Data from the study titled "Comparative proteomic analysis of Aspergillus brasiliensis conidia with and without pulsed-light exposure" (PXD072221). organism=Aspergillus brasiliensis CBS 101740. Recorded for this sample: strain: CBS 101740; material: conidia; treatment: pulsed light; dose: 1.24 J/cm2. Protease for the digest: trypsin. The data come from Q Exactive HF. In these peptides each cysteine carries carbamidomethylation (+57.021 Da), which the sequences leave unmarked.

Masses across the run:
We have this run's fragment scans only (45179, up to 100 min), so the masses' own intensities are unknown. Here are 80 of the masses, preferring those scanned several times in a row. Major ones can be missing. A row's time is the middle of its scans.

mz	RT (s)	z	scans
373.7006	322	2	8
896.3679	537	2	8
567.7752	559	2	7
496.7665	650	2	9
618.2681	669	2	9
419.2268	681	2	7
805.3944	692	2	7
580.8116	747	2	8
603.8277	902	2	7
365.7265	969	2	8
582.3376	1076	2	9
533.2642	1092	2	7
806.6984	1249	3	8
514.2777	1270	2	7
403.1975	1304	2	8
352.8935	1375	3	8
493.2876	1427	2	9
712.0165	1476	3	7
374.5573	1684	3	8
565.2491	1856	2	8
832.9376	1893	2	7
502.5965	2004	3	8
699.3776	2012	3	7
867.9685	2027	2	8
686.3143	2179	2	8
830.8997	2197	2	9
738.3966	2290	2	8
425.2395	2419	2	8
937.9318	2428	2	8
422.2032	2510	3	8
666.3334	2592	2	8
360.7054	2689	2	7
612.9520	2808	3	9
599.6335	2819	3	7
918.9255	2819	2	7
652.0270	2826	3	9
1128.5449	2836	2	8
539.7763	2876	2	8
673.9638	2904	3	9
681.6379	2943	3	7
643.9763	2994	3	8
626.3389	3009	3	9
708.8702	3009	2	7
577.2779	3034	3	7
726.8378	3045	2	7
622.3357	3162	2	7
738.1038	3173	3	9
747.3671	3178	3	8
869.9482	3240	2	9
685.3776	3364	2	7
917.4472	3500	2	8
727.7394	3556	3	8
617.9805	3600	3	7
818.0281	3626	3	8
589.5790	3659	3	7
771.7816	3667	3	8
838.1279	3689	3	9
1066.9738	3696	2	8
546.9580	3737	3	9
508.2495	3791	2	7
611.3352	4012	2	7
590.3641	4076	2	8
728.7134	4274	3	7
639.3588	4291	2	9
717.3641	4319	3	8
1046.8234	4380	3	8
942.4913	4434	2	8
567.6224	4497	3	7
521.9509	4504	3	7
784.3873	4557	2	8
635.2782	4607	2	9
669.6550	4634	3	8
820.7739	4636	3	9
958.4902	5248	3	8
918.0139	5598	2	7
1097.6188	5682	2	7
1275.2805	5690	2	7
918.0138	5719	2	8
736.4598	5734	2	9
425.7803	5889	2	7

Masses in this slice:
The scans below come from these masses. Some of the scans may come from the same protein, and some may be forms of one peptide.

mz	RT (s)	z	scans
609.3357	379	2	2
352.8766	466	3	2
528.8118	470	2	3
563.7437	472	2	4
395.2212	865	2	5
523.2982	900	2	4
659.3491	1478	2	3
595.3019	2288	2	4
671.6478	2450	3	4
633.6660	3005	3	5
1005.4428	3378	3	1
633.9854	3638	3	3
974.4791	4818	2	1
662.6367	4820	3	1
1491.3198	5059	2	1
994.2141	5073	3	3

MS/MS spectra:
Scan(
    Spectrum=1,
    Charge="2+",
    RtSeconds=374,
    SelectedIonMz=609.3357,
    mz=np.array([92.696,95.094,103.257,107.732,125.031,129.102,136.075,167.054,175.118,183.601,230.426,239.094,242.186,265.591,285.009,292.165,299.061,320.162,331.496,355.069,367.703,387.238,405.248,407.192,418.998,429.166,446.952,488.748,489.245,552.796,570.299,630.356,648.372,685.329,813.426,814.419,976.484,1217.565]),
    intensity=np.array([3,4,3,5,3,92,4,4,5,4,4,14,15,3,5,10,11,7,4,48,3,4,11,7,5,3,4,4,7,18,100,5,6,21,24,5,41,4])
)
Assigned peaks:
  136.075 imm. Y
  175.118 y1
  242.186 b2
  292.165 int(KY)
  387.238 b3-18
  405.248 b3
  407.192 int(YKD)
  488.748 y8^2
  552.796 y9^2
  570.299 y5
  630.356 b5-18
  648.372 b5
  685.329 y6
  813.426 y7
  976.484 y8
Proposed peptide: LKYKDPNSPR [almost certain]

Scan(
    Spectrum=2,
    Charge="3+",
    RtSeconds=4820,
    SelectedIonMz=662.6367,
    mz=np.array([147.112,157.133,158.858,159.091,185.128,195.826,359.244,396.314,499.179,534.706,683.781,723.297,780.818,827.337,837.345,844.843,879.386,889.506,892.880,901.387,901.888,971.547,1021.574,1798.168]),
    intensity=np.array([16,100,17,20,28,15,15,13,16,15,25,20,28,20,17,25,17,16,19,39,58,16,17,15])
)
Assigned peaks:
  147.112 y1
  157.133 a2
  159.091 imm. W
  185.128 b2
  723.297 y12^2
  780.818 y13^2
  844.843 y14^2
  892.880 y15-17^2
  901.387 y15^2
  901.888 y15^2 isotope
Proposed peptide: AIIQDCEEALANWVTSK and a calcium ion in place of two protons (+37.947 Da), position not fixed by the fragments [about even]

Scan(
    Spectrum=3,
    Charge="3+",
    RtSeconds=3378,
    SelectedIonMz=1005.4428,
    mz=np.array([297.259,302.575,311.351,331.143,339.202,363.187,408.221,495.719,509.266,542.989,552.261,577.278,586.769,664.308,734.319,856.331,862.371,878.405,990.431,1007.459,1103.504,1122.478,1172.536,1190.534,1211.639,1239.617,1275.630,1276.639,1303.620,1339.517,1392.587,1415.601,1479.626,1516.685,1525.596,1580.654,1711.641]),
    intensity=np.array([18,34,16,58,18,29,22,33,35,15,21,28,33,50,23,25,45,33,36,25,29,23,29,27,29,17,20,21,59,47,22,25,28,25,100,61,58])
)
Assigned peaks:
  363.187 y3
  495.719 b8^2
  552.261 b9^2
  577.278 y5
  586.769 b10-18^2
  664.308 y6
  734.319 b6
  856.331 y15^2
  862.371 b7
  878.405 y8
  990.431 b8
  1007.459 y9
  1103.504 b9
  1122.478 y10
  1172.536 b10-18
  1190.534 b10
  1275.630 a11
  1276.639 a11 isotope
  1303.620 b11
  1339.517 y12
  1525.596 y14
  1711.641 y15
Proposed peptide: ERM(ox)ETAQQLSIWGEGCDEDVSDVTDK [almost certain]

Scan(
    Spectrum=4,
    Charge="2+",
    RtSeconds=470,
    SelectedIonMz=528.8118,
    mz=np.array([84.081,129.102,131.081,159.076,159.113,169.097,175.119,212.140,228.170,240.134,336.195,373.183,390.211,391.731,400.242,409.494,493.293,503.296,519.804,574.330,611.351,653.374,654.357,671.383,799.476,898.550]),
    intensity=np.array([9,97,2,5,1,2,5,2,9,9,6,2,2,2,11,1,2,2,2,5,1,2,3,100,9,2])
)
Assigned peaks:
  84.081 imm. K-17
  131.081 a2
  159.076 b2
  169.097 int(PA)
  175.119 y1
  228.170 int(VK)
  240.134 b3-18
  336.195 y6^2
  373.183 y3-17
  390.211 y3
  391.731 y7-17^2
  400.242 y7^2
  493.293 y9^2
  503.296 y4
  519.804 precursor-18^2
  574.330 y5
  653.374 y6-18
  654.357 y6-17
  671.383 y6
  799.476 y7
  898.550 y8
Proposed peptide: ASVKPALSQR [almost certain]

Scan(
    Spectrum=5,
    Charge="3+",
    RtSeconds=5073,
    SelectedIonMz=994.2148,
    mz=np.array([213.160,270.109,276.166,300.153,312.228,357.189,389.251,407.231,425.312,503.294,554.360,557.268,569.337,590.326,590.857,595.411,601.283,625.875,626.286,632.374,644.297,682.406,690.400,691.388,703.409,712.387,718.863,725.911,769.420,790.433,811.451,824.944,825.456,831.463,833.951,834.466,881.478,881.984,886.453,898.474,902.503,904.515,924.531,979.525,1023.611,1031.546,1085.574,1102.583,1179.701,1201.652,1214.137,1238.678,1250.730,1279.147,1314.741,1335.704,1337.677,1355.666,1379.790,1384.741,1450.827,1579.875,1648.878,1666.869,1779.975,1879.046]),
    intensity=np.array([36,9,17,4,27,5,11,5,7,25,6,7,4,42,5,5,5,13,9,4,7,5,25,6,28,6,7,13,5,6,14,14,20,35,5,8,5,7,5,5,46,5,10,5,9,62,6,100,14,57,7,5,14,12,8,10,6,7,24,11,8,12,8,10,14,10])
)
Assigned peaks:
  213.160 b2
  276.166 y2
  300.153 int(VAE)
  312.228 b3
  357.189 int(RAE)
  389.251 y3
  407.231 y7-18^2
  425.312 b4
  503.294 y4
  554.360 b5
  590.326 y5
  625.875 b11^2
  682.406 b6
  690.400 b12^2
  703.409 y6
  725.911 b13^2
  790.433 b14^2
  811.451 b7
  824.944 b15-18^2
  825.456 b15-17^2
  831.463 y7
  833.951 b15^2
  881.478 b16-18^2
  881.984 b16-17^2
  902.503 y8
  924.531 b8
  979.525 y18^2
  1023.611 b9
  1031.546 y9
  1085.574 y20^2
  1102.583 y10
  1179.701 b10
  1201.652 y11
  1214.137 y22^2
  1250.730 b11
  1314.741 y12
  1379.790 b12
  1384.741 y25^2
  1450.827 b13
  1579.875 b14
  1648.878 b15-18
  1666.869 b15
  1779.975 b16
  1879.046 b17
Proposed peptide: IVVLEQELVRAEAESLVAEAQLSNITR [almost certain]

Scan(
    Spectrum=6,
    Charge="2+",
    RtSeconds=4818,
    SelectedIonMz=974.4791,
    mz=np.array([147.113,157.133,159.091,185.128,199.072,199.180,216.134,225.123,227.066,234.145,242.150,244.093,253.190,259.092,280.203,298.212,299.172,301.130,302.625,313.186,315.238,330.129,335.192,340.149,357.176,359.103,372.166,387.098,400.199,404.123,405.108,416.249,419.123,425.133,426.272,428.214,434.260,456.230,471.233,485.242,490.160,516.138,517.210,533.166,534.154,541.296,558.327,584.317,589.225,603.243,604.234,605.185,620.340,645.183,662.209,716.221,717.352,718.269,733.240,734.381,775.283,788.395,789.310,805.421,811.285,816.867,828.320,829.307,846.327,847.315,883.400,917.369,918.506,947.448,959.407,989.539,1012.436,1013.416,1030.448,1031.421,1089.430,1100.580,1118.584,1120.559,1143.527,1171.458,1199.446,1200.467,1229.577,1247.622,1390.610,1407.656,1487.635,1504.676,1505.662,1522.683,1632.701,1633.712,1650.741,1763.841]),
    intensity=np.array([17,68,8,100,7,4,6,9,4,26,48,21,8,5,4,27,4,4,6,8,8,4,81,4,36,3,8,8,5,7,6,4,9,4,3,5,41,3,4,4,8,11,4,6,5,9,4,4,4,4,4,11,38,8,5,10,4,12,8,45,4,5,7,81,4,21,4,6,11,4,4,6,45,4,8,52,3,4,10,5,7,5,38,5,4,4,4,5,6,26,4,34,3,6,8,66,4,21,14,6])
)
Assigned peaks:
  147.113 y1
  157.133 a2
  159.091 imm. W
  185.128 b2
  216.134 y2-18
  234.145 y2
  242.150 int(IQ)
  244.093 int(QD)
  259.092 int(EE)
  280.203 b3-18
  298.212 b3
  299.172 int(LAN)
  301.130 int(NW)
  330.129 int(EEA)
  335.192 y3
  357.176 int(IQD)
  372.166 int(ANW)
  387.098 int(DCE-18)
  400.199 int(NWV)
  404.123 int(QDC)
  405.108 int(DCE)
  416.249 y4-18
  419.123 int(CEE)
  426.272 b4
  434.260 y4
  471.233 int(ANWV)
  490.160 int(CEEA)
  517.210 int(IQDC)
  533.166 int(QDCE)
  541.296 b5
  620.340 y5
  717.352 y6-17
  734.381 y6
  788.395 y7-17
  805.421 y7
  816.867 y14-18^2
  918.506 y8
  959.407 b8
  989.539 y9
  1012.436 b9-18
  1013.416 b9-17
  1030.448 b9
  1100.580 y10-18
  1118.584 y10
  1143.527 b10
  1247.622 y11
  1407.656 y12
  1504.676 y13-18
  1505.662 y13-17
  1522.683 y13
  1633.712 y14-17
  1650.741 y14
Proposed peptide: AIIQDCEEALANWVTSK [almost certain]

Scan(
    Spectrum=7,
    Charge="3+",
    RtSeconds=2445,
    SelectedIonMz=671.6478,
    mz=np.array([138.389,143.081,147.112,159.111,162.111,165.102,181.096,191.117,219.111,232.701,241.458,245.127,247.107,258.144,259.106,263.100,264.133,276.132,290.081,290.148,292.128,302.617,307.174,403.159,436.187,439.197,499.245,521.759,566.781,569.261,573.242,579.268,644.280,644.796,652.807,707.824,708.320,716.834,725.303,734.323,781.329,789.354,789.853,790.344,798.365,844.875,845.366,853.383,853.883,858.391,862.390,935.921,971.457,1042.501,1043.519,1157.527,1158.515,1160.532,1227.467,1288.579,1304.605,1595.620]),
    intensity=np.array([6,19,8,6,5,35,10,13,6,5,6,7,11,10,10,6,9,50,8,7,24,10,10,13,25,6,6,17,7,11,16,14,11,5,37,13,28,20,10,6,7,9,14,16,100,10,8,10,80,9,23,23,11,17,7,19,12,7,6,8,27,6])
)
Assigned peaks:
  143.081 b2
  147.112 y1
  191.117 int(AF-28)
  219.111 int(AF)
  258.144 y2-18
  263.100 int(FD)
  264.133 int(QY-28)
  276.132 int(FQ)
  290.081 int(CE)
  290.148 b3
  292.128 int(QY)
  436.187 y3
  439.197 int(FQY)
  521.759 y8^2
  573.242 y4
  579.268 y9^2
  652.807 y10^2
  707.824 y11-18^2
  708.320 y11-17^2
  716.834 y11^2
  789.354 y12-18^2
  789.853 y12-17^2
  798.365 y12^2
  853.383 y13-18^2
  853.883 y13-17^2
  858.391 y6
  862.390 y13^2
  935.921 y14^2
  971.457 y7
  1042.501 y8
  1157.527 y9
  1304.605 y10
Proposed peptide: AAFQYQFDALREHCEK [almost certain]

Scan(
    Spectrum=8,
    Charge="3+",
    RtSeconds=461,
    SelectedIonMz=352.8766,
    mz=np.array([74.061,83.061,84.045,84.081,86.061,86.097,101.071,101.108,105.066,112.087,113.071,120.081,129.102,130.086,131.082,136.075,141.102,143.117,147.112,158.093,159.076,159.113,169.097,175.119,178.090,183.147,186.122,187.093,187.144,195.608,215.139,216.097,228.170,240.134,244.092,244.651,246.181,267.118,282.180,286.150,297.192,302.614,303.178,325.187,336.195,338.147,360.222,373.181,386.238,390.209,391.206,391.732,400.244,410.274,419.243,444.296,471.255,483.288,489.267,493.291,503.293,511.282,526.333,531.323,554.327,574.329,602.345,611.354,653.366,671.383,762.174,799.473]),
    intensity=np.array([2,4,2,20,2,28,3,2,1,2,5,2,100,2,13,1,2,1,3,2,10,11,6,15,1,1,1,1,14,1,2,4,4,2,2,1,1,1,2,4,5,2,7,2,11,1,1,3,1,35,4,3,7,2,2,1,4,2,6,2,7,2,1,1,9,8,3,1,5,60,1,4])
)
Same neutral mass as scan 4, in a different charge state and at about the same time. Shared peaks include that scan's y3, y4, y5, y6, y6^2, y7, y7^2 and y9^2.
Assigned peaks:
  84.045 imm. Q-17
  84.081 imm. K-17
  86.097 imm. L/I
  101.071 imm. Q
  101.108 imm. K
  112.087 imm. R-17
  131.082 a2
  141.102 int(PA-28)
  158.093 y1-17
  159.076 b2
  169.097 int(PA)
  175.119 y1
  187.093 y3-17^2
  195.608 y3^2
  216.097 int(SQ)
  228.170 int(VK)
  240.134 b3-18
  282.180 int(PAL)
  286.150 y2-17
  297.192 int(KPA)
  303.178 y2
  336.195 y6^2
  373.181 y3-17
  386.238 b4
  390.209 y3
  391.732 y7-17^2
  400.244 y7^2
  410.274 int(KPAL)
  483.288 b5
  493.291 y9^2
  503.293 y4
  526.333 a6
  554.327 b6
  574.329 y5
  653.366 y6-18
  671.383 y6
  799.473 y7
Proposed peptide: ASVKPALSQR [almost certain]

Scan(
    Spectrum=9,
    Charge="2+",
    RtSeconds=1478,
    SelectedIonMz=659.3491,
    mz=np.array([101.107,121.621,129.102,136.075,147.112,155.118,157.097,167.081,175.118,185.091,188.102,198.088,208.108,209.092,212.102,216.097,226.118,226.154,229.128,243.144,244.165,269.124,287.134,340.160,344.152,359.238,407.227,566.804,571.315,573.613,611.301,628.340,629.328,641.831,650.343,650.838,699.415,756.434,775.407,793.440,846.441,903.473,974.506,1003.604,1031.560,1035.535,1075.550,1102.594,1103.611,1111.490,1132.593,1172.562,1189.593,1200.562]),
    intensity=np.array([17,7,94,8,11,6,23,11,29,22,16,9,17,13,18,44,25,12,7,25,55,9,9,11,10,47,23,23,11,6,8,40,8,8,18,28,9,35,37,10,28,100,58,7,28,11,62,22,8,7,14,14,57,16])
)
Assigned peaks:
  101.107 a1
  175.118 y1
  188.102 int(NT-28)
  198.088 int(NT-18)
  216.097 int(NT)
  226.118 b2-17
  229.128 y2-17
  243.144 b2
  269.124 int(NTA-18)
  287.134 int(NTA)
  344.152 int(NTAG)
  359.238 y3
  571.315 y5
  628.340 y6
  650.343 precursor-18^2
  650.838 precursor-17^2
  775.407 y7
  846.441 y8
  903.473 y9
  974.506 y10
  1075.550 y11
  1172.562 y12-17
  1189.593 y12
Proposed peptide: KNTAGAFGPDLAR [almost certain]

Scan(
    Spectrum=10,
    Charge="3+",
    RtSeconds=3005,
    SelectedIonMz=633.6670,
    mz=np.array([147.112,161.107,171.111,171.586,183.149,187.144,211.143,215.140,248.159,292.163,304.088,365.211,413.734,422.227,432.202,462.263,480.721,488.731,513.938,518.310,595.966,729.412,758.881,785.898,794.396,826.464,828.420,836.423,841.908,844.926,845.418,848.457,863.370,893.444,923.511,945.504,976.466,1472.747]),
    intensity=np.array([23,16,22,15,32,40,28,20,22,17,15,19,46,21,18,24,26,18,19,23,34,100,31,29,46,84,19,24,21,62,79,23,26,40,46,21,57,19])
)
Assigned peaks:
  147.112 y1
  183.149 a2
  211.143 b2
  248.159 y2
  292.163 int(PPP)
  365.211 y7^2
  413.734 y8^2
  422.227 y4
  462.263 y9^2
  595.966 y17^3
  729.412 y7
  758.881 y14^2
  785.898 y15-17^2
  794.396 y15^2
  826.464 y8
  836.423 y16-17^2
  844.926 y16^2
  893.444 y17^2
  923.511 y9
  976.466 b9
Proposed peptide: LPTASQIENPPPPLSSTK plus a sodium ion in place of a proton (+21.982 Da), site not determined [highly likely]

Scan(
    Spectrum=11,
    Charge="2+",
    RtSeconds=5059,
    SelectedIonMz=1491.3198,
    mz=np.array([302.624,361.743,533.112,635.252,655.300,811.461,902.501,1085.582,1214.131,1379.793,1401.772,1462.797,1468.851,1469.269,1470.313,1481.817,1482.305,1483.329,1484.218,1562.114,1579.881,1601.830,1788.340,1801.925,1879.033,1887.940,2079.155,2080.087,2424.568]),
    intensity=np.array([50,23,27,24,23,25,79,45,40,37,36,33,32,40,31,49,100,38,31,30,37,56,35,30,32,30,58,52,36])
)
Assigned peaks:
  811.461 b7
  902.501 y8
  1085.582 y20^2
  1214.131 y22^2
  1379.793 b12
  1401.772 y13
  1481.817 precursor-18^2
  1482.305 precursor-17^2
  1579.881 b14
  1601.830 y15
  1801.925 y17
  1879.033 b17
  2079.155 b19
Proposed peptide: IVVLEQELVRAEAESLVAEAQLSNITR as its M+1 isotope [highly likely]

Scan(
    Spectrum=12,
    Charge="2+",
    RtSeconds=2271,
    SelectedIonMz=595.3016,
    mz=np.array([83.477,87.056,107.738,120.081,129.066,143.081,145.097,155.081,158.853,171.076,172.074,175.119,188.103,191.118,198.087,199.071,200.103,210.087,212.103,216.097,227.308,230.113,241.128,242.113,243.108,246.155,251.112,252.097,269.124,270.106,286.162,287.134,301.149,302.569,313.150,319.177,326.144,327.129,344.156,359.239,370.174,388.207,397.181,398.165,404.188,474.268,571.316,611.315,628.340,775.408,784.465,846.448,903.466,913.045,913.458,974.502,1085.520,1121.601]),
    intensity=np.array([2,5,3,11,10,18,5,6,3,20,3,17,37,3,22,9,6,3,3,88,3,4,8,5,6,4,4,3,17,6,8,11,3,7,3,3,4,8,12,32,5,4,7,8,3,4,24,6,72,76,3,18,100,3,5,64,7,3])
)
Against scan 9, this peptide measures about 128.10 Da lighter. Recurring here: that scan's y1, y3, y5, y6, y7, y8, y9 and y10.
Assigned peaks:
  87.056 a1
  120.081 imm. F
  129.066 int(AG)
  155.081 int(GP)
  175.119 y1
  188.103 a2
  198.087 b2-18
  199.071 b2-17
  200.103 int(AGA)
  212.103 int(TAG-18)
  216.097 b2
  230.113 int(TAG)
  246.155 y2
  269.124 b3-18
  270.106 b3-17
  287.134 b3
  301.149 int(TAGA)
  326.144 b4-18
  327.129 b4-17
  344.156 b4
  359.239 y3
  388.207 y7^2
  397.181 b5-18
  398.165 b5-17
  474.268 y4
  571.316 y5
  611.315 y6-17
  628.340 y6
  775.408 y7
  846.448 y8
  903.466 y9
  974.502 y10
Proposed peptide: NTAGAFGPDLAR [almost certain]

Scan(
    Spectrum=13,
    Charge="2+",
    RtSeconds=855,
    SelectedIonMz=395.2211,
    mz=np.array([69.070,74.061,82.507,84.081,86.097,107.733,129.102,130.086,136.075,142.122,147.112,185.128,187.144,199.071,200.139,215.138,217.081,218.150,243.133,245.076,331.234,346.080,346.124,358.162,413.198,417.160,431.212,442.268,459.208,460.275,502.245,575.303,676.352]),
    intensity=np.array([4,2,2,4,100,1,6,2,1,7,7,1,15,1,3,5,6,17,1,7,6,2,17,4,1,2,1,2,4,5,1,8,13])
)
Assigned peaks:
  74.061 imm. T
  84.081 imm. K-17
  86.097 imm. L/I
  129.102 y1-18
  130.086 y1-17
  147.112 y1
  185.128 int(IA)
  187.144 a2
  199.071 int(TD-18)
  200.139 y2-18
  215.138 b2
  217.081 int(TD)
  218.150 y2
  243.133 int(EI)
  245.076 int(DE)
  331.234 y3
  346.124 int(TDE)
  358.162 int(DEI)
  431.212 a4
  442.268 y4-18
  459.208 b4
  460.275 y4
  575.303 y5
  676.352 y6
Proposed peptide: ITDEIAK [almost certain]

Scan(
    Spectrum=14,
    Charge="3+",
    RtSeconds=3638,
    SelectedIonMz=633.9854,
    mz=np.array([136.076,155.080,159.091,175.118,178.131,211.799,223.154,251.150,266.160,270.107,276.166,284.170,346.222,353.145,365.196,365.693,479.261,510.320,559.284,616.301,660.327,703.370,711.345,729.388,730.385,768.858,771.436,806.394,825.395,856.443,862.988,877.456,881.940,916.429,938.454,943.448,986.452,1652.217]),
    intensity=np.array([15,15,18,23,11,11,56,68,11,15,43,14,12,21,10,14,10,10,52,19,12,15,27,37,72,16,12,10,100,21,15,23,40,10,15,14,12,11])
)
Assigned peaks:
  155.080 int(PG)
  175.118 y1
  223.154 a2
  251.150 b2
  276.166 y2
  346.222 b3-18
  479.261 b4
  559.284 y5
  660.327 y6
  711.345 y13^2
  768.858 y14^2
  825.395 y15^2
  856.443 y8
  881.940 y16^2
  943.448 b8
Proposed peptide: HLLDLVDDTPVTPGETR with a sodium ion in place of a proton (+21.982 Da) (unlocalised) [highly likely]

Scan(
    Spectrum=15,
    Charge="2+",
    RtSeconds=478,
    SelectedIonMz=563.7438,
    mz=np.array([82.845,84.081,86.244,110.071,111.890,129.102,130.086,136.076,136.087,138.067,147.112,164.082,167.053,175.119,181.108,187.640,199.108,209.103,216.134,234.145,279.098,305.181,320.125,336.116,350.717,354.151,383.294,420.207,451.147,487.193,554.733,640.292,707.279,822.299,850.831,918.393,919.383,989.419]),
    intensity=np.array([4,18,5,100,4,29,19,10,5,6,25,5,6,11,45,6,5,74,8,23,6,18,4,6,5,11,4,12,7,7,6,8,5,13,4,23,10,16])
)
Assigned peaks:
  84.081 imm. K-17
  110.071 imm. H
  129.102 y1-18
  130.086 y1-17
  136.076 imm. Y
  147.112 y1
  181.108 a2
  209.103 b2
  216.134 y2-18
  234.145 y2
  279.098 int(YD)
  305.181 y3
  336.116 int(YDG)
  354.151 b3-18
  420.207 y4
  451.147 int(DGYD)
  487.193 b4
  554.733 precursor-18^2
  640.292 y6
  707.279 b6
  822.299 b7
  918.393 y8
  989.419 y9
Proposed peptide: HAYDGYDASK [almost certain]

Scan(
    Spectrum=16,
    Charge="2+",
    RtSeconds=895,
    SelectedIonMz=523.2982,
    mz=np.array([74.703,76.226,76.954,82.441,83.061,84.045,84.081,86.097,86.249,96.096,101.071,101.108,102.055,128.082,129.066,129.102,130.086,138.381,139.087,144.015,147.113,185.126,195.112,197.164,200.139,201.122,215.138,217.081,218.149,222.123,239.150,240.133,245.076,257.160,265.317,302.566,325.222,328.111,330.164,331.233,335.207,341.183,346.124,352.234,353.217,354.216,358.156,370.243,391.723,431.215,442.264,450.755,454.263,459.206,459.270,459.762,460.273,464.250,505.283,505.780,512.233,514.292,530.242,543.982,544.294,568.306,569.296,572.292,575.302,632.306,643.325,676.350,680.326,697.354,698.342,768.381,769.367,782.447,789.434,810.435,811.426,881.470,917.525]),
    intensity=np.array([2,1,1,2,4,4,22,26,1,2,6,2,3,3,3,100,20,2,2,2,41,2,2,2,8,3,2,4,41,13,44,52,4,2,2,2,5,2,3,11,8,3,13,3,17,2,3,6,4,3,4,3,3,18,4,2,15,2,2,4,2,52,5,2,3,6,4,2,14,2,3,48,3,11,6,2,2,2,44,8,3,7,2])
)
Against scan 13, this peptide measures about 256.15 Da heavier. The peaks in common include scan 13's y1, y2, y3, y4, y5 and y6.
Assigned peaks:
  84.045 imm. E-18
  84.081 imm. K-17
  86.097 imm. L/I
  101.071 a1
  101.108 imm. K
  102.055 imm. E
  129.102 y1-18
  130.086 y1-17
  147.113 y1
  185.126 int(IA)
  200.139 y2-18
  201.122 y2-17
  215.138 int(IT)
  217.081 int(TD)
  218.149 y2
  239.150 b2-18
  240.133 b2-17
  245.076 int(DE)
  257.160 b2
  328.111 int(TDE-18)
  330.164 y6-17^2
  331.233 y3
  346.124 int(TDE)
  352.234 b3-18
  353.217 b3-17
  370.243 b3
  442.264 y4-18
  450.755 y8-17^2
  454.263 b4-17
  459.206 int(ITDE)
  459.270 y8^2
  460.273 y4
  514.292 precursor-18^2
  568.306 b5-18
  569.296 b5-17
  575.302 y5
  676.350 y6
  697.354 b6-18
  789.434 y7
  810.435 b7-18
  811.426 b7-17
  881.470 b8-18
  917.525 y8
Proposed peptide: QKITDEIAK [almost certain]

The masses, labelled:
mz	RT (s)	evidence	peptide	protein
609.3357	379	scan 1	LKYKDPNSPR	Sphingolipid long chain base-responsive protein PIL1 (A0A1L9UMG1)
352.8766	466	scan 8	ASVKPALSQR	Sphingolipid long chain base-responsive protein PIL1 (A0A1L9UMG1)
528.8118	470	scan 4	ASVKPALSQR	Sphingolipid long chain base-responsive protein PIL1 (A0A1L9UMG1)
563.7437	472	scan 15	HAYDGYDASK	Sphingolipid long chain base-responsive protein PIL1 (A0A1L9UMG1)
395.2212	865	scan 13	ITDEIAK	Sphingolipid long chain base-responsive protein PIL1 (A0A1L9UMG1)
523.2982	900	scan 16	QKITDEIAK	Sphingolipid long chain base-responsive protein PIL1 (A0A1L9UMG1)
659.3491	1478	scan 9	KNTAGAFGPDLAR	Sphingolipid long chain base-responsive protein PIL1 (A0A1L9UMG1)
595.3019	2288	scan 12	NTAGAFGPDLAR	Sphingolipid long chain base-responsive protein PIL1 (A0A1L9UMG1)
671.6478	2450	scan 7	AAFQYQFDALREHCEK	Sphingolipid long chain base-responsive protein PIL1 (A0A1L9UMG1)
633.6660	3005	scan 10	LPTASQIENPPPPLSSTK and a sodium ion in place of a proton (+21.982 Da), position not fixed by the fragments	Sphingolipid long chain base-responsive protein PIL1 (A0A1L9UMG1)
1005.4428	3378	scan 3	ERM(ox)ETAQQLSIWGEGCDEDVSDVTDK	Sphingolipid long chain base-responsive protein PIL1 (A0A1L9UMG1)
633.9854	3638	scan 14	HLLDLVDDTPVTPGETR and a sodium ion in place of a proton (+21.982 Da), position not fixed by the fragments	Sphingolipid long chain base-responsive protein PIL1 (A0A1L9UMG1)
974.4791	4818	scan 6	AIIQDCEEALANWVTSK	Sphingolipid long chain base-responsive protein PIL1 (A0A1L9UMG1)
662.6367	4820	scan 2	AIIQDCEEALANWVTSK plus a calcium ion in place of two protons (+37.947 Da), site not determined (only a guess)	Sphingolipid long chain base-responsive protein PIL1 (A0A1L9UMG1), if the peptide is right
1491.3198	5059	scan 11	IVVLEQELVRAEAESLVAEAQLSNITR as its M+1 isotope	Sphingolipid long chain base-responsive protein PIL1 (A0A1L9UMG1)
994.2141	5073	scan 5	IVVLEQELVRAEAESLVAEAQLSNITR	Sphingolipid long chain base-responsive protein PIL1 (A0A1L9UMG1)

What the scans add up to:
- Scans 1, 3, 4, 5, 6, 7, 8, 9, 10, 11, 12, 13, 14, 15 and 16: 13 peptides of Sphingolipid long chain base-responsive protein PIL1 (ASPBRDRAFT_673367, A0A1L9UMG1). These scans cover residues 12-29, 45-57, 79-104, 148-193, 198-213 and 223-276 of its 349 residues. Scan 2 may belong here too.